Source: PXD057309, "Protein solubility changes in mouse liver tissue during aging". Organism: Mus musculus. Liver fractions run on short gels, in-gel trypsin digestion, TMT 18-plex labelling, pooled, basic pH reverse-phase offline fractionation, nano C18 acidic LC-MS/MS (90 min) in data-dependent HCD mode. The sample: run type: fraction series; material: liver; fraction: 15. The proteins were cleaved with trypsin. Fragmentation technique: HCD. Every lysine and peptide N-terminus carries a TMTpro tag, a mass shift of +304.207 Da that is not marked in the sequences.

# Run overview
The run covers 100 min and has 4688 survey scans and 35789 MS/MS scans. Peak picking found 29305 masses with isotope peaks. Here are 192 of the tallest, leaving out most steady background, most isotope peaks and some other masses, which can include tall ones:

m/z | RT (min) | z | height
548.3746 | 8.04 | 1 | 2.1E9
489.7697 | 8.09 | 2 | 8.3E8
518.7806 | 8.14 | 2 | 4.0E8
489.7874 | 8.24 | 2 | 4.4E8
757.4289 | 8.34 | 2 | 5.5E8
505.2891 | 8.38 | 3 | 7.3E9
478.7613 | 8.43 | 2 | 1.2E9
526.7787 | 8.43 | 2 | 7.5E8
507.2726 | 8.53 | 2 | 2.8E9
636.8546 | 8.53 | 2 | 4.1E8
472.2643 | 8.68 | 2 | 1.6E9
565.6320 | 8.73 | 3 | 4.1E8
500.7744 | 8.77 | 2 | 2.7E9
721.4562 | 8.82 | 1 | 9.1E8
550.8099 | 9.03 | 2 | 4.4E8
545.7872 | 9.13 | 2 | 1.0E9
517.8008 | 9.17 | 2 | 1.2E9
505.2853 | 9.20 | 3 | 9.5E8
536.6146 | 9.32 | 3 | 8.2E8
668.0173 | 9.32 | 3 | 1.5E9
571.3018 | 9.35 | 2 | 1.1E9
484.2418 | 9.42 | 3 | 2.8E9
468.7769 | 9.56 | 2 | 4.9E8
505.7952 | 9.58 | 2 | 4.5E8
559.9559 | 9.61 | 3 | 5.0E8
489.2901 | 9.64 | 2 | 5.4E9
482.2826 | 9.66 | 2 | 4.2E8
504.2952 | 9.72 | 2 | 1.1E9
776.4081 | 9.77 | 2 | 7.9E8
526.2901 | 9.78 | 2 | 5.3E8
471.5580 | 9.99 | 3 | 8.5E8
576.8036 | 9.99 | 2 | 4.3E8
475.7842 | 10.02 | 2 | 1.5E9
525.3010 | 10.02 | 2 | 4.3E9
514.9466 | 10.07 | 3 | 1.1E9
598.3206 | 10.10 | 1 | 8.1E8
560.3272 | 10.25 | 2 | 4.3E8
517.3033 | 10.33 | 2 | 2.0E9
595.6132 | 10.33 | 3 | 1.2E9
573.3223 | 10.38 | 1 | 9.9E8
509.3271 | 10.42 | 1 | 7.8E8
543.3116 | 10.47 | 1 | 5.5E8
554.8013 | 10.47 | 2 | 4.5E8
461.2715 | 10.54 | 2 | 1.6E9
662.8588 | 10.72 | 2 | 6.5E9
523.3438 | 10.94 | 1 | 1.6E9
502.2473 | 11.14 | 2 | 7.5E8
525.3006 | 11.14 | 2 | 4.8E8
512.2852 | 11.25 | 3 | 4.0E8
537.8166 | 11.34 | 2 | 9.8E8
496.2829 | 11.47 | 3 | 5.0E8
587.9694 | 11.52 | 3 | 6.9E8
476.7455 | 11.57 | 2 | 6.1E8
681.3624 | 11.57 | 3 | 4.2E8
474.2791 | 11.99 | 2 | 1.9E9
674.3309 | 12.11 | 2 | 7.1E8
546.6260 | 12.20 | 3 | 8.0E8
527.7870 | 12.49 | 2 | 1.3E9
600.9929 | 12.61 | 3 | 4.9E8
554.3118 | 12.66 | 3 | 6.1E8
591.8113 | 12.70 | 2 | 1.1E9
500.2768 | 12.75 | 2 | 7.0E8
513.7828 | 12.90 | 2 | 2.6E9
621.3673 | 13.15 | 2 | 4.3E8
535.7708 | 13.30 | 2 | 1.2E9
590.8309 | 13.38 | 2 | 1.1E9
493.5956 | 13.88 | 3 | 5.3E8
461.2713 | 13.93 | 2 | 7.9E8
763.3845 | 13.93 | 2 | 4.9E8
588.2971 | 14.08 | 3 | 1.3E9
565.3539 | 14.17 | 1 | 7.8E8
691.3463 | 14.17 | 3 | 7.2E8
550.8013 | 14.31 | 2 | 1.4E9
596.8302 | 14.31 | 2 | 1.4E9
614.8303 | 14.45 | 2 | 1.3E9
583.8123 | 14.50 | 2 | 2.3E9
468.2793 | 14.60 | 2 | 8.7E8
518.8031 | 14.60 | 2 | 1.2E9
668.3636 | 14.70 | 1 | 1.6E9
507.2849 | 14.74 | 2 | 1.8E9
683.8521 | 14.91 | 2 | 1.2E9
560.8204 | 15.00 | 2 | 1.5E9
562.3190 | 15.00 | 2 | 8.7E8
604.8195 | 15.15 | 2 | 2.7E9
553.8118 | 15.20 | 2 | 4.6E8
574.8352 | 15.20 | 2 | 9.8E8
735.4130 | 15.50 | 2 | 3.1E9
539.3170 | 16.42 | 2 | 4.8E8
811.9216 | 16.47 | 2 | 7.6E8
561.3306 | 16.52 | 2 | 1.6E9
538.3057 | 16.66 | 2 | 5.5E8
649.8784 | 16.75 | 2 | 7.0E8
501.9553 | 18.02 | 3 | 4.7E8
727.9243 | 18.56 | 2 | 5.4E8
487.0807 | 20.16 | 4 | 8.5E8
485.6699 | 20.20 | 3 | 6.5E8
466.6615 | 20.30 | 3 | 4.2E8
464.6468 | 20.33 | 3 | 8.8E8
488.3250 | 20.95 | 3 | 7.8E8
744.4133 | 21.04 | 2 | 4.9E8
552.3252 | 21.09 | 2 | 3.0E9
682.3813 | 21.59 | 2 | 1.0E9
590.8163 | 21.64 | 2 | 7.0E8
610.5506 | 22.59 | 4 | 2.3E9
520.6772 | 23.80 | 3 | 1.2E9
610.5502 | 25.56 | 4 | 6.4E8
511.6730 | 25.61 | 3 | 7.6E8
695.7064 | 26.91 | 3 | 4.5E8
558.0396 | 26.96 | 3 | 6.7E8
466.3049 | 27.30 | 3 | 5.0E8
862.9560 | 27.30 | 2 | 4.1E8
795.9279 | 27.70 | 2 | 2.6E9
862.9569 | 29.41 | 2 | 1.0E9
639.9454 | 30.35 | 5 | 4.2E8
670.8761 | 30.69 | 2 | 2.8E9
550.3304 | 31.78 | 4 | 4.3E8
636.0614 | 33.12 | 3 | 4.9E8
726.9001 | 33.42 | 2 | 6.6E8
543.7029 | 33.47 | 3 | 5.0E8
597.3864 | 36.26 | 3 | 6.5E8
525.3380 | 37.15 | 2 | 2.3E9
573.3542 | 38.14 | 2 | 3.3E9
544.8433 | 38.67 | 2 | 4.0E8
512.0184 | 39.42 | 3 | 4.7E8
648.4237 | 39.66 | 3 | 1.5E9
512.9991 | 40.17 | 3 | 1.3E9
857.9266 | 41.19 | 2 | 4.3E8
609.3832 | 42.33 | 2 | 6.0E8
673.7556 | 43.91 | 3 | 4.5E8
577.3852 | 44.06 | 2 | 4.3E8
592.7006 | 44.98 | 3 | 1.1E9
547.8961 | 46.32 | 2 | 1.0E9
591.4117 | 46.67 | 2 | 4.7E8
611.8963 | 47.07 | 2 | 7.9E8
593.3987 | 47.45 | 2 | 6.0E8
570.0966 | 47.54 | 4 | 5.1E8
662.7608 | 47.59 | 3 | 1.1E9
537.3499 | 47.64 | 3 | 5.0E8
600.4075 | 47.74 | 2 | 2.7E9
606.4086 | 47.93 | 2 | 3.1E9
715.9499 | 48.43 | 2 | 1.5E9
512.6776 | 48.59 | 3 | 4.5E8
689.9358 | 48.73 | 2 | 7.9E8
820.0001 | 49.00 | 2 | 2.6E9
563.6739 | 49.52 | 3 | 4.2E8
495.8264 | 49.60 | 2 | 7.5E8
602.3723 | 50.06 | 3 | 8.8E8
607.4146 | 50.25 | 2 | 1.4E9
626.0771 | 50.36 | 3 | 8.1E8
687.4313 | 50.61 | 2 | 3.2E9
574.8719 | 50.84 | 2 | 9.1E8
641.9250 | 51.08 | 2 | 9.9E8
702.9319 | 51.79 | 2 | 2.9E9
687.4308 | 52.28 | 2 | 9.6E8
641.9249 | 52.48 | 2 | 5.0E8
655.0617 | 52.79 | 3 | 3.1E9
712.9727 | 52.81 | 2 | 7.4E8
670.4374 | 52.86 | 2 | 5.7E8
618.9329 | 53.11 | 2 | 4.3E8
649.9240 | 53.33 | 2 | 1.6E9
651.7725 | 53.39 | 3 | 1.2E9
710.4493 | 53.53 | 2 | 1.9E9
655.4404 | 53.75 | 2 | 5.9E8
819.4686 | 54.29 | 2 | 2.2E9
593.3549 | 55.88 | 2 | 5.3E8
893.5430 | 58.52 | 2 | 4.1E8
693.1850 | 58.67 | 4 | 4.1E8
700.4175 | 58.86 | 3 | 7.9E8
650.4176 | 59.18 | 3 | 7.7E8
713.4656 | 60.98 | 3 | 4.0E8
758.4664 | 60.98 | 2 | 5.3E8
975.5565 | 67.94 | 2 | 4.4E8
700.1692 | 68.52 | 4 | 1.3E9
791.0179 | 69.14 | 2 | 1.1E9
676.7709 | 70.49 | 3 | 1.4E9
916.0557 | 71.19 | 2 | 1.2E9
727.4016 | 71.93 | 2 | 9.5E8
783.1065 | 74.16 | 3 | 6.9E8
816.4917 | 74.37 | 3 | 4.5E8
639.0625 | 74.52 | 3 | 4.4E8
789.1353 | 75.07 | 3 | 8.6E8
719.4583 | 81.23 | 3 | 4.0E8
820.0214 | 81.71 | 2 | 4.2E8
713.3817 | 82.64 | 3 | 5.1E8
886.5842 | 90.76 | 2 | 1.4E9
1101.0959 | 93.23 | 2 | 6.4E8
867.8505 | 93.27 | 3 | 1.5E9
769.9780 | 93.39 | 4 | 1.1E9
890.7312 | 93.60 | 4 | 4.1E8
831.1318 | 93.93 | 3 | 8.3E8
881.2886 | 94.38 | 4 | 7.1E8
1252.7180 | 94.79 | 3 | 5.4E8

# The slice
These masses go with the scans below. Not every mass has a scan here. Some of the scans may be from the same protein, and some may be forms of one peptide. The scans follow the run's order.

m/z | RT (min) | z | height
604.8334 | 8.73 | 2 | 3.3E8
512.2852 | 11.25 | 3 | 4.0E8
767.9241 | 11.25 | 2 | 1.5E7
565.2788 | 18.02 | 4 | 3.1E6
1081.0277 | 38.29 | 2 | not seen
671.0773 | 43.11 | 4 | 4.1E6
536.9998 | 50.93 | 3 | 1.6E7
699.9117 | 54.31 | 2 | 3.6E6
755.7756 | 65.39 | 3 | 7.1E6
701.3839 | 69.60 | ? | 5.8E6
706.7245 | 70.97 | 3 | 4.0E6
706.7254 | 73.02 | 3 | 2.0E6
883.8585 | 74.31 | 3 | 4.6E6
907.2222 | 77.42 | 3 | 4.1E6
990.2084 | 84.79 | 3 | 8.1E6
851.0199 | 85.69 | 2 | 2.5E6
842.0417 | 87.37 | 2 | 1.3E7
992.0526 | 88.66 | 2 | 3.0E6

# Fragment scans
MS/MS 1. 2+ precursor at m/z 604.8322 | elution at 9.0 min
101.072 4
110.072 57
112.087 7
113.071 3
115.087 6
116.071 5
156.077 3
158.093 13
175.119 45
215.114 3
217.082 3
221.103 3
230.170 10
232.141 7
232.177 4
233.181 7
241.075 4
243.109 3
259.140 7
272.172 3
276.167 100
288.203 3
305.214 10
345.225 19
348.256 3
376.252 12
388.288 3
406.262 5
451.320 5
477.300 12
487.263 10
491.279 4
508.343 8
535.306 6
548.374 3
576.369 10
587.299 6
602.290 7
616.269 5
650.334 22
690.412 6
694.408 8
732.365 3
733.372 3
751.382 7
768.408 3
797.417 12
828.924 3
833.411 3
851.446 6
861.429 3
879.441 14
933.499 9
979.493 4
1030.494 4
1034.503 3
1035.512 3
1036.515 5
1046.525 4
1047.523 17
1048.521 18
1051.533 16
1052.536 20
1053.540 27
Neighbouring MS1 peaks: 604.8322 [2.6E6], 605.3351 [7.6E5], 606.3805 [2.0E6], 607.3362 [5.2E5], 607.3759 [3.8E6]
First choice: ATVNQDTR
Confidence in the match: confident
From: Aspartate--tRNA ligase, cytoplasmic (Dars1, Q922B2)
Peaks accounted for: 101.072 imm Q, 112.087 imm R-NH3, 158.093 y(1)-NH3, 175.119 y(1), 259.140 y(2)-NH3, 276.167 y(2), 305.214 intact tag, 348.256 a(1), 376.252 b(1), 477.300 b(2), 548.374 a(3), 576.369 b(3), 616.269 y(5)-NH3, 690.412 b(4), 732.365 y(6), 833.411 y(7), 933.499 b(6)

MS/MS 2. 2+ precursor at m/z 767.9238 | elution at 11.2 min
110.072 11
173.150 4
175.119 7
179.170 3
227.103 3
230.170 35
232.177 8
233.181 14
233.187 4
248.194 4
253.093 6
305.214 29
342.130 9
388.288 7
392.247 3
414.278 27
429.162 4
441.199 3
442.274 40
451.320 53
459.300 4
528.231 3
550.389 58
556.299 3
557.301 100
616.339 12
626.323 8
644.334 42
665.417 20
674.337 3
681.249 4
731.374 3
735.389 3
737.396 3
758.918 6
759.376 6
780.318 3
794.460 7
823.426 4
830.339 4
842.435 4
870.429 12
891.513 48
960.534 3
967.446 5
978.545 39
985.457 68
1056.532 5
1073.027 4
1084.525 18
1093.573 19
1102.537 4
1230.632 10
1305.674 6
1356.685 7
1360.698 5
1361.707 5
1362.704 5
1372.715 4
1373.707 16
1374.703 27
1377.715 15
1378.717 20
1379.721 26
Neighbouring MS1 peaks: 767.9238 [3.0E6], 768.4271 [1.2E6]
First choice: HDSPEDVK
Confidence in the match: confident
From: Stress-induced-phosphoprotein 1 (Stip1, Q60864)
Peaks accounted for: 110.072 imm H, 227.103 int(PE), 305.214 intact tag, 342.130 int(PED), 414.278 a(1), 429.162 int(DSPE), 441.199 int(PEDV), 442.274 b(1), 451.320 y(1), 550.389 y(2), 557.301 b(2), 616.339 a(3), 626.323 b(3)-H2O, 644.334 b(3), 665.417 y(3), 758.918 p-H2O++, 794.460 y(4), 842.435 a(5), 870.429 b(5), 891.513 y(5), 960.534 y(6)-H2O, 967.446 b(6)-H2O, 978.545 y(6), 985.457 b(6), 1056.532 a(7), 1084.525 b(7), 1093.573 y(7)

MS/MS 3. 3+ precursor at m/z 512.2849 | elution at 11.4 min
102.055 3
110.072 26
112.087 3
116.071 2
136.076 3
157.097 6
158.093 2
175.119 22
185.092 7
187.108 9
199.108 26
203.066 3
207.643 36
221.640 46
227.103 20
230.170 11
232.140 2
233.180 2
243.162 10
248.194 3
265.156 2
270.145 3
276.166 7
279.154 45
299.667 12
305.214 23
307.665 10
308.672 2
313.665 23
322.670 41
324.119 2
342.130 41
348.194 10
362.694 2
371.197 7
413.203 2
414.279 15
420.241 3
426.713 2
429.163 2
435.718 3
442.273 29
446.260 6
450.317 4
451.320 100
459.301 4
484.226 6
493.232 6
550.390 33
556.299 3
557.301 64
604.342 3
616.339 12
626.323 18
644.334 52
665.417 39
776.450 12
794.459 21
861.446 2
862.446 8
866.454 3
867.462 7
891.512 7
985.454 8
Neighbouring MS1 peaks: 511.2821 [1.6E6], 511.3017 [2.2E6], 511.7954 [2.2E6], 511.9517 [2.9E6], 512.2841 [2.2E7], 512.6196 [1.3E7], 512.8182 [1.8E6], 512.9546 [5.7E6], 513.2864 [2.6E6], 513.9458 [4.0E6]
Same neutral mass as scan 2, in a different charge state and at about the same time. The peaks in common include scan 2's b(2), b(3), b(6), y(1), y(2), y(3), y(4) and y(5).
First choice: HDSPEDVK
Confidence in the match: confident
From: Stress-induced-phosphoprotein 1 (Stip1, Q60864)
Peaks accounted for: 102.055 imm E, 110.072 imm H, 157.097 int(SP-CO), 185.092 int(SP), 199.108 int(PE-CO), 203.066 int(DS), 221.640 b(1)++, 227.103 int(PE), 279.154 b(2)++, 305.214 intact tag, 313.665 b(3)-H2O++, 322.670 b(3)++, 324.119 int(PED-H2O), 342.130 int(PED), 371.197 b(4)++, 414.279 a(1), 426.713 b(5)-H2O++, 429.163 int(DSPE), 435.718 b(5)++, 442.273 b(1), 446.260 y(5)++, 451.320 y(1), 484.226 b(6)-H2O++, 493.232 b(6)++, 550.390 y(2), 557.301 b(2), 616.339 a(3), 626.323 b(3)-H2O, 644.334 b(3), 665.417 y(3), 776.450 y(4)-H2O, 794.459 y(4), 891.512 y(5), 985.454 b(6)

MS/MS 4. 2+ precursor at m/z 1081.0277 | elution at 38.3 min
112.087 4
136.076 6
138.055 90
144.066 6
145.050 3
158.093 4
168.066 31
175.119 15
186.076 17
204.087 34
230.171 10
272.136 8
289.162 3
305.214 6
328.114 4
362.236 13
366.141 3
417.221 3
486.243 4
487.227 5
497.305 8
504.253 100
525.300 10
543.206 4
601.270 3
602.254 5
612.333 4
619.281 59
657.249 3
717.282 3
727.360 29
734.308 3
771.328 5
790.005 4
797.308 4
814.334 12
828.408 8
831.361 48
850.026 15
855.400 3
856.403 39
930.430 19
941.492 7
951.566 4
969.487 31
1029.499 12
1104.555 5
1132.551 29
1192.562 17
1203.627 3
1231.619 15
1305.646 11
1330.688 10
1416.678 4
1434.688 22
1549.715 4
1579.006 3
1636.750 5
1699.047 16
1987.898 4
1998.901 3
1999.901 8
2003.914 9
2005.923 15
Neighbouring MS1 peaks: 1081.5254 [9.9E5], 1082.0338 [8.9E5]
First choice: GYSDEIYVVPDDSQNR
Confidence in the match: confident
From: Rho GTPase-activating protein 5 (Arhgap5, P97393)
Peaks accounted for: 112.087 imm R-NH3, 136.076 imm Y, 158.093 y(1)-NH3, 175.119 y(1), 272.136 y(2)-NH3, 289.162 y(2), 305.214 intact tag, 328.114 int(PDD), 362.236 b(1), 417.221 y(3), 486.243 y(4)-H2O, 487.227 y(4)-NH3, 497.305 a(2), 504.253 y(4), 525.300 b(2), 543.206 int(PDDSQ), 601.270 y(5)-H2O, 602.254 y(5)-NH3, 612.333 b(3), 619.281 y(5), 657.249 int(PDDSQN), 717.282 y(6)-NH3, 727.360 b(4), 734.308 y(6), 814.334 y(7)-NH3, 828.408 a(5), 831.361 y(7), 856.403 b(5), 930.430 y(8), 941.492 a(6), 969.487 b(6), 1029.499 y(9), 1104.555 a(7), 1132.551 b(7), 1192.562 y(10), 1203.627 a(8), 1231.619 b(8), 1305.646 y(11), 1330.688 b(9), 1416.678 y(12)-H2O, 1434.688 y(12), 1549.715 y(13), 1636.750 y(14)

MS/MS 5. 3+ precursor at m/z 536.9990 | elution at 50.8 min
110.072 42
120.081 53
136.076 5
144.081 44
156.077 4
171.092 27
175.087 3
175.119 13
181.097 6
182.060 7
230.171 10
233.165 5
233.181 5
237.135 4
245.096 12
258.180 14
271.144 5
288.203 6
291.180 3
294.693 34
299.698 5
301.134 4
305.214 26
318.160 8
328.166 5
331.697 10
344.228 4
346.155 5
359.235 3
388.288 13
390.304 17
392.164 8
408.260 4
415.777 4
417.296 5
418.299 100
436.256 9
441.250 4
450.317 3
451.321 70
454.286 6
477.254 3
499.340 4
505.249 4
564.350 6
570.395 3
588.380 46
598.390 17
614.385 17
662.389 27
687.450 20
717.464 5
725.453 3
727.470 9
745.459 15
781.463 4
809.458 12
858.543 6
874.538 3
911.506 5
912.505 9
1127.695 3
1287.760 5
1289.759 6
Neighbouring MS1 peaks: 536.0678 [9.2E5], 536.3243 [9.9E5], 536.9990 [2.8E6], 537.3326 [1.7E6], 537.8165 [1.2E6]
First choice: IPM[+15.9949]FIVHK
Confidence in the match: confident
From: Prolyl endopeptidase (Prep, Q9QUR6)
Peaks accounted for: 110.072 imm H, 120.081 imm F, 237.135 int(VH), 245.096 int(PM[+15.9949]), 294.693 y(2)++, 305.214 intact tag, 344.228 y(3)++, 390.304 a(1), 392.164 int(PM[+15.9949]F), 418.299 b(1), 451.321 y(1), 505.249 int(PM[+15.9949]FI), 588.380 y(2), 598.390 b(3)-CH4SO, 662.389 b(3), 687.450 y(3), 745.459 b(4)-CH4SO, 781.463 a(4), 809.458 b(4), 858.543 b(5)-CH4SO, 1127.695 y(7)-CH4SO

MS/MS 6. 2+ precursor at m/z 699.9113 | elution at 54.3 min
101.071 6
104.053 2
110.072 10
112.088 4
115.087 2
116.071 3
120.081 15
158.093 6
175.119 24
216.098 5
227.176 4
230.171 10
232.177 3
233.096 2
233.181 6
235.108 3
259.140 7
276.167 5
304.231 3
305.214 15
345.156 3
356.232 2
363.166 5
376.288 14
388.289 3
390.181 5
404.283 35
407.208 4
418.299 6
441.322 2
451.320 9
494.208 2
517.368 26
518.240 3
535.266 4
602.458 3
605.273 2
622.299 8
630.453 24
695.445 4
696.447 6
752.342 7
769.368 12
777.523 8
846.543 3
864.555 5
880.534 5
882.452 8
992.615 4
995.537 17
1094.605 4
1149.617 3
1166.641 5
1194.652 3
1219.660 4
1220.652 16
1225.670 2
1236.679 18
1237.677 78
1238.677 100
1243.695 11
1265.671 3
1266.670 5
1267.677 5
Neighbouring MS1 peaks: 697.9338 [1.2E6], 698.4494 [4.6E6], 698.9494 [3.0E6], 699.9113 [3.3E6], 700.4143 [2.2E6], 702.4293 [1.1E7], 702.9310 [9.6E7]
First choice: VLIFSQMTR
Confidence in the match: confident
From: SWI/SNF-related matrix-associated actin-dependent regulator of chromatin subfamily A member 5 (Smarca5, Q91ZW3) (or a close relative)
Peaks accounted for: 101.071 imm Q, 104.053 imm M, 112.088 imm R-NH3, 120.081 imm F, 158.093 y(1)-NH3, 175.119 y(1), 259.140 y(2)-NH3, 276.167 y(2), 305.214 intact tag, 345.156 int(FSQ-H2O), 363.166 int(FSQ), 376.288 a(1), 390.181 y(3)-NH3, 404.283 b(1), 407.208 y(3), 494.208 int(FSQM), 517.368 b(2), 518.240 y(4)-NH3, 535.266 y(4), 602.458 a(3), 605.273 y(5)-NH3, 622.299 y(5), 630.453 b(3), 752.342 y(6)-NH3, 769.368 y(6), 777.523 b(4), 846.543 b(5)-H2O, 864.555 b(5), 882.452 y(7), 992.615 b(6), 995.537 y(8)

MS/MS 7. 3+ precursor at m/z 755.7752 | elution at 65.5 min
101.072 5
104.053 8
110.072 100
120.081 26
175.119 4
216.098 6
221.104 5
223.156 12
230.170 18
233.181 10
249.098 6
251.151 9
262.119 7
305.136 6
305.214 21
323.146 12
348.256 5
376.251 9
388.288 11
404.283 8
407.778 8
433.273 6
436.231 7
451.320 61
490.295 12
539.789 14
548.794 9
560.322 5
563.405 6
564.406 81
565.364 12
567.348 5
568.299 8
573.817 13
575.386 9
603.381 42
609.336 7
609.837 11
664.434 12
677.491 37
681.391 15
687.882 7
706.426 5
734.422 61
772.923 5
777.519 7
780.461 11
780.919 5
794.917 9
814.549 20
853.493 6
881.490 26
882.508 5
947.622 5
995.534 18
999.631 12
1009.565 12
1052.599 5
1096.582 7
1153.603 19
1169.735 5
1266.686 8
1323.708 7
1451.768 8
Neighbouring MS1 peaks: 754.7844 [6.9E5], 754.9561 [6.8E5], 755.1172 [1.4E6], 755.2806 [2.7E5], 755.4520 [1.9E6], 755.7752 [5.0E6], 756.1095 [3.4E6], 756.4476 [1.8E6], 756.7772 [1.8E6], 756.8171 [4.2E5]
First choice: AGGLMFNTGIGQHILK
Confidence in the match: confident
From: Dimethyladenosine transferase (Dimt1, Q9D0D4)
Peaks accounted for: 101.072 imm Q, 104.053 imm M, 110.072 imm H, 120.081 imm F, 216.098 int(NT), 223.156 int(HI-CO), 251.151 int(HI), 262.119 int(FN), 305.214 intact tag, 323.146 int(GQH), 348.256 a(1), 376.251 b(1), 407.778 y(4)++, 433.273 b(2), 436.231 int(IGQH), 451.320 y(1), 490.295 b(3), 564.406 y(2), 575.386 a(4), 603.381 b(4), 677.491 y(3), 706.426 a(5), 734.422 b(5), 794.917 b(13)++, 814.549 y(4), 853.493 a(6), 881.490 b(6), 995.534 b(7), 999.631 y(6), 1096.582 b(8), 1153.603 b(9), 1169.735 y(8), 1266.686 b(10), 1323.708 b(11), 1451.768 b(12)

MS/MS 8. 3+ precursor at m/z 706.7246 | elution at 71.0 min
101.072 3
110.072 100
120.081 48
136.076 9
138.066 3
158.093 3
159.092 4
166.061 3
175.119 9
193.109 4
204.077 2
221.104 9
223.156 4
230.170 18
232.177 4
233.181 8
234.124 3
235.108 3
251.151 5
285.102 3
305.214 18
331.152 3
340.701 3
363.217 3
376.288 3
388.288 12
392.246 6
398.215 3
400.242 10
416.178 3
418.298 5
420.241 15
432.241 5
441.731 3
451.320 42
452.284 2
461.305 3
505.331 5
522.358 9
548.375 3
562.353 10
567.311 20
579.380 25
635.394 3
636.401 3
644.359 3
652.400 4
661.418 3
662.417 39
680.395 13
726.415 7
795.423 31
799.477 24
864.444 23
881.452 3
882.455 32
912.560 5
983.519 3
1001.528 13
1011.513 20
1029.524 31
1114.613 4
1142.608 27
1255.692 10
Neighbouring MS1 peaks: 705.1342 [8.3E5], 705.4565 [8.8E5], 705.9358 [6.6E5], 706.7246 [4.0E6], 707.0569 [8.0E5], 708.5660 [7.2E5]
First choice: DFIDSFLIHM[+15.9949]QK
Confidence in the match: confident
From: Cytochrome P450 2A12 (Cyp2a12, P56593)
Peaks accounted for: 101.072 imm Q, 110.072 imm H, 120.081 imm F, 223.156 int(IH-CO), 235.108 int(SF), 251.151 int(IH), 285.102 int(HM[+15.9949]), 305.214 intact tag, 392.246 a(1), 400.242 y(4)-CH4SO++, 420.241 b(1), 432.241 y(4)++, 451.320 y(1), 562.353 y(2)-NH3, 567.311 b(2), 579.380 y(2), 652.400 a(3), 662.417 y(3)-CH4SO, 680.395 b(3), 726.415 y(3), 795.423 b(4), 799.477 y(4)-CH4SO, 864.444 b(5)-H2O, 882.455 b(5), 912.560 y(5)-CH4SO, 1001.528 a(6), 1011.513 b(6)-H2O, 1029.524 b(6), 1114.613 a(7), 1142.608 b(7), 1255.692 b(8)

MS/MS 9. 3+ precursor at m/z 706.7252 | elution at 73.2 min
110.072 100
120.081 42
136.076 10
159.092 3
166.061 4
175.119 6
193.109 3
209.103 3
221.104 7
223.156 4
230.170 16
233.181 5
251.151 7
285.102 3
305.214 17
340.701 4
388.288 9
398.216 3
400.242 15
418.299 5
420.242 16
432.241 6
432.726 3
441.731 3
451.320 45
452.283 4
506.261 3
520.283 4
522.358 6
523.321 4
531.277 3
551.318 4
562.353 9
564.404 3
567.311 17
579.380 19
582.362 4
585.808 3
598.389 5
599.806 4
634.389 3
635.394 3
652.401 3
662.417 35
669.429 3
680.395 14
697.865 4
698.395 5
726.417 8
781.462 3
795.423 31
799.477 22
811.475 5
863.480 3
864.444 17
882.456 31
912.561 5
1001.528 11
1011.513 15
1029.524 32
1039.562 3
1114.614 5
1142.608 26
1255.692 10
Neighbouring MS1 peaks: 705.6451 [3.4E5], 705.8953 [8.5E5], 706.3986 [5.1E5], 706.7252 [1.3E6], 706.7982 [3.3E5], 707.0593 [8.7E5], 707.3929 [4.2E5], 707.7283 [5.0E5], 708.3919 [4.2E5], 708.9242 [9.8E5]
The same precursor as scan 8, but 2 min later. Recurring here: that scan's b(5), b(6), b(7), b(8), y(1), y(2), y(3) and y(4)++.
First choice: DFIDSFLIHM[+15.9949]QK
Confidence in the match: confident
From: Cytochrome P450 2A12 (Cyp2a12, P56593)
Peaks accounted for: 110.072 imm H, 120.081 imm F, 223.156 int(IH-CO), 251.151 int(IH), 285.102 int(HM[+15.9949]), 305.214 intact tag, 400.242 y(4)-CH4SO++, 420.242 b(1), 432.241 y(4)++, 451.320 y(1), 562.353 y(2)-NH3, 567.311 b(2), 579.380 y(2), 652.401 a(3), 662.417 y(3)-CH4SO, 680.395 b(3), 726.417 y(3), 795.423 b(4), 799.477 y(4)-CH4SO, 863.480 y(4), 864.444 b(5)-H2O, 882.456 b(5), 912.561 y(5)-CH4SO, 1001.528 a(6), 1011.513 b(6)-H2O, 1029.524 b(6), 1114.614 a(7), 1142.608 b(7), 1255.692 b(8)

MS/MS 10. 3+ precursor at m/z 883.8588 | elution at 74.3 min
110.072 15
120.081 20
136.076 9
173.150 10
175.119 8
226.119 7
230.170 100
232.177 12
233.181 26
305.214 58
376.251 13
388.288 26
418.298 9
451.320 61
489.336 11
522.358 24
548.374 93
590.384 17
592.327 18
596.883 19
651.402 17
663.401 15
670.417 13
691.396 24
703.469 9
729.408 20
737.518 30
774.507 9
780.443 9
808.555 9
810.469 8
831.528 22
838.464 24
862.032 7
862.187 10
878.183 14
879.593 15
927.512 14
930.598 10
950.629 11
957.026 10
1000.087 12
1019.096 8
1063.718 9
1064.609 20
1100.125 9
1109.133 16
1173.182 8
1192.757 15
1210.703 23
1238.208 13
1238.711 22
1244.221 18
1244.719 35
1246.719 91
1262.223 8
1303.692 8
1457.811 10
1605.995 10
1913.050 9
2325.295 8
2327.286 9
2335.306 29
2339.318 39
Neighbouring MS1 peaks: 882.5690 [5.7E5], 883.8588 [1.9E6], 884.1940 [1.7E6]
First choice: KAAALEFLNRFEEAK
Confidence in the match: confident
From: Stress-induced-phosphoprotein 1 (Stip1, Q60864)
Peaks accounted for: 120.081 imm F, 305.214 intact tag, 451.320 y(1), 522.358 y(2), 596.883 b(6)++, 651.402 y(3), 670.417 b(7)++, 729.408 y(9)++, 737.518 b(1), 780.443 y(4), 808.555 b(2), 862.032 b(10)++, 878.183 p-NH3+++, 879.593 b(3), 927.512 y(5), 950.629 b(4), 957.026 y(14)++, 1000.087 b(12)++, 1063.718 b(5), 1064.609 b(13)++, 1100.125 b(14)++, 1192.757 b(6), 1457.811 y(9), 1913.050 y(14)

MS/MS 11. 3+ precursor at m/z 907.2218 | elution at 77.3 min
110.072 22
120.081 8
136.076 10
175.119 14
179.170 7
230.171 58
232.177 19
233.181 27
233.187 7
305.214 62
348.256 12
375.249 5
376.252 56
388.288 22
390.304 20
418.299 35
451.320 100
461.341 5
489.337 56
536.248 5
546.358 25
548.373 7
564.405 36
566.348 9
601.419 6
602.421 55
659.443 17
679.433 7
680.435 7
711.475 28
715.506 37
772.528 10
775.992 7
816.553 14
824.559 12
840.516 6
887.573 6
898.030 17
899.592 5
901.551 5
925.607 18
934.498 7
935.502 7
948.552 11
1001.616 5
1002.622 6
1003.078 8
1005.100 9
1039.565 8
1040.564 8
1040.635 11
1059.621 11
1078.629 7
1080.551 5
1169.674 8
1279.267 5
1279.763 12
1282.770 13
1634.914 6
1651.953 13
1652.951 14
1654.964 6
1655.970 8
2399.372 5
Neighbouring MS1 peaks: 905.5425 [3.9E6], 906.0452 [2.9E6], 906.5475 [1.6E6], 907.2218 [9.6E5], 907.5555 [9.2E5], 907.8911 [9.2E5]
First choice: ALLLTTSNKEDTLFLK
Confidence in the match: confident
From: Tax1-binding protein 1 homolog (Tax1bp1, Q3UKC1)
Peaks accounted for: 120.081 imm F, 305.214 intact tag, 348.256 a(1), 376.252 b(1), 451.320 y(1), 461.341 a(2), 489.337 b(2), 564.405 y(2), 602.421 b(3), 711.475 y(3), 715.506 b(4), 775.992 b(9)++, 816.553 b(5), 824.559 y(4), 840.516 b(10)++, 898.030 b(11)++, 899.592 b(6)-H2O, 901.551 p-NH3+++, 925.607 y(5), 948.552 b(12)++, 1003.078 y(12)++, 1005.100 b(13)++, 1040.635 y(6), 1059.621 y(13)++, 1078.629 b(14)++, 1169.674 y(7)

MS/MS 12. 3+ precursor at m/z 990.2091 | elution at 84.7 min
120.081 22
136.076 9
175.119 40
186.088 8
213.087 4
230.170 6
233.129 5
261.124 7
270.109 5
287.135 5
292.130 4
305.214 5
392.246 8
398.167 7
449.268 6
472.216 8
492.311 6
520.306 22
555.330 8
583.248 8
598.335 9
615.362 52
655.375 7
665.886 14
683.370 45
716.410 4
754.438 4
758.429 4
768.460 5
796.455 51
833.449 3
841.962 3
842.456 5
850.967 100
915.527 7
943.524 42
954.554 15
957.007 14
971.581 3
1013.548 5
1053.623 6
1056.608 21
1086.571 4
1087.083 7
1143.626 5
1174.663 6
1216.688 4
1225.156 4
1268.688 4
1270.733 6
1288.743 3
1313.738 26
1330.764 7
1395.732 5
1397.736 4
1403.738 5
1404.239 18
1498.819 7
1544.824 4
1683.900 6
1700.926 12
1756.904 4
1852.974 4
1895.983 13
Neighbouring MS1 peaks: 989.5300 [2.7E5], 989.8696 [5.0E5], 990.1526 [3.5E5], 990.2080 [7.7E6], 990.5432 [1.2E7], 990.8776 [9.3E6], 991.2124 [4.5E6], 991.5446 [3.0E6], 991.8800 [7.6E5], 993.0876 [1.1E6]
First choice: SGAYLFLPDGQGQPYVSLRPPFVR
Confidence in the match: confident
From: Alpha-mannosidase 2 (Man2a1, P27046)
Peaks accounted for: 120.081 imm F, 136.076 imm Y, 175.119 y(1), 186.088 int(GQ), 213.087 int(PD), 233.129 int(PY-CO), 261.124 int(PY), 270.109 int(PDG), 292.130 int(GAY), 305.214 intact tag, 392.246 b(1), 398.167 int(PDGQ), 449.268 b(2), 492.311 a(3), 520.306 b(3), 583.248 int(PDGQGQ), 598.335 y(5)-NH3, 615.362 y(5), 655.375 a(4), 665.886 y(11)++, 683.370 b(4), 716.410 int(PYVSLR), 754.438 y(6)-NH3, 758.429 y(13)++, 768.460 a(5), 796.455 b(5), 841.962 y(15)-H2O++, 842.456 y(15)-NH3++, 850.967 y(15)++, 915.527 a(6), 943.524 b(6), 954.554 y(8)-NH3, 957.007 y(17)++, 971.581 y(8), 1013.548 y(18)++, 1053.623 y(9)-NH3, 1056.608 b(7), 1087.083 y(19)++, 1143.626 y(20)++, 1216.688 y(10)-NH3, 1225.156 y(21)++, 1268.688 b(9), 1313.738 y(11)-NH3, 1330.764 y(11), 1498.819 y(13)-NH3, 1683.900 y(15)-NH3, 1700.926 y(15), 1895.983 y(17)-NH3

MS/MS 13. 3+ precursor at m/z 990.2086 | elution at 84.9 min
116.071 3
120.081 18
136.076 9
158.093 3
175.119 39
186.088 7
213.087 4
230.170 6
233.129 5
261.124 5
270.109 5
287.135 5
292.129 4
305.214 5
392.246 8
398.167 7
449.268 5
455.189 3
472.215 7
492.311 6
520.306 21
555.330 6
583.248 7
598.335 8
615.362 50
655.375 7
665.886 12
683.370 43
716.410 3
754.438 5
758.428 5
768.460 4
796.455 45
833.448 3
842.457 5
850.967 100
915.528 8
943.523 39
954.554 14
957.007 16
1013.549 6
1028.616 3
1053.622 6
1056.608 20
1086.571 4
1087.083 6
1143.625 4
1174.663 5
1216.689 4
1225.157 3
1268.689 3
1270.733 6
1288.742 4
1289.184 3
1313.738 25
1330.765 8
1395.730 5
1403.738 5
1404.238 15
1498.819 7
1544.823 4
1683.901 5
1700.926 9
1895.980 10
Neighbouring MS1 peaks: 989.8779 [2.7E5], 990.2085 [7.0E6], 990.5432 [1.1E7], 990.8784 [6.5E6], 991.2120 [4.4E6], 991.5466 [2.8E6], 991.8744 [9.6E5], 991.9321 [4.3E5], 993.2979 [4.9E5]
Same precursor as scan 12 and at about the same time. Recurring here: that scan's y(13)++, y(15), y(15)++, y(17)++, y(18)++, y(19)++, y(20)++ and y(21)++.
First choice: SGAYLFLPDGQGQPYVSLRPPFVR
Confidence in the match: confident
From: Alpha-mannosidase 2 (Man2a1, P27046)
Peaks accounted for: 120.081 imm F, 136.076 imm Y, 158.093 y(1)-NH3, 175.119 y(1), 186.088 int(GQ), 213.087 int(PD), 233.129 int(PY-CO), 261.124 int(PY), 270.109 int(PDG), 292.129 int(GAY), 305.214 intact tag, 392.246 b(1), 398.167 int(PDGQ), 449.268 b(2), 455.189 int(PDGQG), 492.311 a(3), 520.306 b(3), 583.248 int(PDGQGQ), 598.335 y(5)-NH3, 615.362 y(5), 655.375 a(4), 665.886 y(11)++, 683.370 b(4), 716.410 int(PYVSLR), 754.438 y(6)-NH3, 758.428 y(13)++, 768.460 a(5), 796.455 b(5), 842.457 y(15)-NH3++, 850.967 y(15)++, 915.528 a(6), 943.523 b(6), 954.554 y(8)-NH3, 957.007 y(17)++, 1013.549 y(18)++, 1028.616 a(7), 1053.622 y(9)-NH3, 1056.608 b(7), 1087.083 y(19)++, 1143.625 y(20)++, 1216.689 y(10)-NH3, 1225.157 y(21)++, 1268.689 b(9), 1289.184 y(23)++, 1313.738 y(11)-NH3, 1330.765 y(11), 1498.819 y(13)-NH3, 1683.901 y(15)-NH3, 1700.926 y(15), 1895.980 y(17)-NH3

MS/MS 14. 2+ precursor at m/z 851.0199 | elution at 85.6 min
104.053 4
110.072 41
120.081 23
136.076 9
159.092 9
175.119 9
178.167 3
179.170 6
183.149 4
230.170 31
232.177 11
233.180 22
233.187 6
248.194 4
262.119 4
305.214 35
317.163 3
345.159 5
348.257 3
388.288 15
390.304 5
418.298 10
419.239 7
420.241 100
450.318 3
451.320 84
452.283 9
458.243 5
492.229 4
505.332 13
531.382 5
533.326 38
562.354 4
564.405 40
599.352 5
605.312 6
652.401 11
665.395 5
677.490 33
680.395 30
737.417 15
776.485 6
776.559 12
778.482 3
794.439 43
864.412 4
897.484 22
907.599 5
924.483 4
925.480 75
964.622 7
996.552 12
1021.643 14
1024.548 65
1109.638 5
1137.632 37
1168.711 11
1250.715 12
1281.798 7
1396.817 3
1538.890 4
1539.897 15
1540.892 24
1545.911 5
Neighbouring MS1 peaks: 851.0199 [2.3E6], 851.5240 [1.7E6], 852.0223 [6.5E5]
First choice: DIFGGMVLLK
Confidence in the match: confident
From: Long-chain fatty acid transport protein 4 (Slc27a4, Q91VE0)
Peaks accounted for: 104.053 imm M, 120.081 imm F, 262.119 int(FGG), 305.214 intact tag, 345.159 int(GGMV), 420.241 b(1), 451.320 y(1), 505.332 a(2), 533.326 b(2), 564.405 y(2), 652.401 a(3), 677.490 y(3), 680.395 b(3), 737.417 b(4), 776.559 y(4), 794.439 b(5), 897.484 a(6), 907.599 y(5), 925.480 b(6), 964.622 y(6), 996.552 a(7), 1021.643 y(7), 1024.548 b(7), 1109.638 a(8), 1137.632 b(8), 1168.711 y(8), 1250.715 b(9), 1281.798 y(9)

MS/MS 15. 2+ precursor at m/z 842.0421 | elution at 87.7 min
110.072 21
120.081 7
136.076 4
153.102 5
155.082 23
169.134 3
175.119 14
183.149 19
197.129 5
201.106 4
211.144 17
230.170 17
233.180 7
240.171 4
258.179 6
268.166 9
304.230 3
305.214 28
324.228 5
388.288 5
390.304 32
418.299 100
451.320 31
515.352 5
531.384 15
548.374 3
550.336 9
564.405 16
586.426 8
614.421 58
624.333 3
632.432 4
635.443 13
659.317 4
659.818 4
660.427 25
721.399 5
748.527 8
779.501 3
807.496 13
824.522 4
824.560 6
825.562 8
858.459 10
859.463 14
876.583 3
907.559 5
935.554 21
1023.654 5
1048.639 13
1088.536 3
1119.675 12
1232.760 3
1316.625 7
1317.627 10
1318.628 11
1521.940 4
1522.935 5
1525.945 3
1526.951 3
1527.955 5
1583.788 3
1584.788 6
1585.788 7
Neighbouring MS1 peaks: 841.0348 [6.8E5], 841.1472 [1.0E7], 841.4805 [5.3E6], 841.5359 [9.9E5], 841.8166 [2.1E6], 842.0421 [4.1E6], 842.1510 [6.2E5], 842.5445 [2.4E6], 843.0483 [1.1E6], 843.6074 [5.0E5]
First choice: LLEFQLALK
Confidence in the match: confident
From: Stress-induced-phosphoprotein 1 (Stip1, Q60864)
Peaks accounted for: 120.081 imm F, 305.214 intact tag, 390.304 a(1), 418.299 b(1), 451.320 y(1), 531.384 b(2), 564.405 y(2), 632.432 a(3), 635.443 y(3), 660.427 b(3), 748.527 y(4), 779.501 a(4), 807.496 b(4), 876.583 y(5), 907.559 a(5), 935.554 b(5), 1023.654 y(6), 1048.639 b(6), 1119.675 b(7), 1232.760 b(8)

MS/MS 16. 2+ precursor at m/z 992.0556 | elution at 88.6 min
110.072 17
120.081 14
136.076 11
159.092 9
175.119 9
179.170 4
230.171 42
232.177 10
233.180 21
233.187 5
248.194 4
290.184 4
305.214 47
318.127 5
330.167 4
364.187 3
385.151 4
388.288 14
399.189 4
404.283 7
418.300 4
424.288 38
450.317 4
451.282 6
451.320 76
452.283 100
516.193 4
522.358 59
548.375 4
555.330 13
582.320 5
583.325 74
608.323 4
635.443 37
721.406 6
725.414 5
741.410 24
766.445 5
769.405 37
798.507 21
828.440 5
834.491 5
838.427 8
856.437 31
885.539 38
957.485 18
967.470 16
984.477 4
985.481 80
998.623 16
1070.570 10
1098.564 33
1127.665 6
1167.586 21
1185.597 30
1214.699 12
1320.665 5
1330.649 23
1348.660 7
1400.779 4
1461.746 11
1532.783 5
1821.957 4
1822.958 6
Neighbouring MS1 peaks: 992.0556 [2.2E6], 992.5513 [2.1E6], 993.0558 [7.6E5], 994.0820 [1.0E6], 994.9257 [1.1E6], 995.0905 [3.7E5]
First choice: FMWSEISYLAK
Confidence in the match: confident
From: Alpha-mannosidase 2 (Man2a1, P27046)
Peaks accounted for: 120.081 imm F, 136.076 imm Y, 159.092 imm W, 305.214 intact tag, 318.127 int(MW), 330.167 int(SEI), 364.187 int(ISY), 424.288 a(1), 451.320 y(1), 452.283 b(1), 522.358 y(2), 555.330 a(2), 583.325 b(2), 635.443 y(3), 741.410 a(3), 769.405 b(3), 798.507 y(4), 828.440 a(4), 838.427 b(4)-H2O, 856.437 b(4), 885.539 y(5), 957.485 a(5), 967.470 b(5)-H2O, 985.481 b(5), 998.623 y(6), 1070.570 a(6), 1098.564 b(6), 1127.665 y(7), 1167.586 b(7)-H2O, 1185.597 b(7), 1214.699 y(8), 1320.665 a(8), 1330.649 b(8)-H2O, 1348.660 b(8), 1400.779 y(9), 1461.746 b(9), 1532.783 b(10)

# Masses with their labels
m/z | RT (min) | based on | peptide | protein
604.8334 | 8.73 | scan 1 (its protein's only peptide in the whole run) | ATVNQDTR | Dars1 (rests on one peptide)
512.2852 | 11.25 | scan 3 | HDSPEDVK | Stip1
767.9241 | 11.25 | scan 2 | HDSPEDVK | Stip1
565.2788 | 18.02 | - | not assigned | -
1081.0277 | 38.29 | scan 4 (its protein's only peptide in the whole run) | GYSDEIYVVPDDSQNR | Arhgap5 (rests on one peptide)
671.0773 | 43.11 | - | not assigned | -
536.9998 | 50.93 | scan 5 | IPM[+15.9949]FIVHK | Prep
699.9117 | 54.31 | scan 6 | VLIFSQMTR | Smarca5 (or a close relative)
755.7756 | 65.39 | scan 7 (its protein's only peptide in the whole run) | AGGLMFNTGIGQHILK | Dimt1 (rests on one peptide)
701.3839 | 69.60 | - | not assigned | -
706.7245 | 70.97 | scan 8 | DFIDSFLIHM[+15.9949]QK | Cyp2a12
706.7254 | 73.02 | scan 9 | DFIDSFLIHM[+15.9949]QK | Cyp2a12
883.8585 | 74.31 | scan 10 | KAAALEFLNRFEEAK | Stip1
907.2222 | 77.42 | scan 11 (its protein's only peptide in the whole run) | ALLLTTSNKEDTLFLK | Tax1bp1 (rests on one peptide)
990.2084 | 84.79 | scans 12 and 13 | SGAYLFLPDGQGQPYVSLRPPFVR | Man2a1
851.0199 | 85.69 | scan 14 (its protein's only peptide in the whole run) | DIFGGMVLLK | Slc27a4 (rests on one peptide)
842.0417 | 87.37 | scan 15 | LLEFQLALK | Stip1
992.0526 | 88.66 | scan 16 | FMWSEISYLAK | Man2a1

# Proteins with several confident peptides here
- Scans 2, 3, 10 and 15: 3 peptides of Stress-induced-phosphoprotein 1 (Stip1, Q60864). These scans cover residues 78-92, 407-415 and 479-486 of its 543 residues.
- Scans 12, 13 and 16: 2 peptides of Alpha-mannosidase 2 (Man2a1, P27046). These scans cover residues 210-220 and 806-829 of its 1150 residues.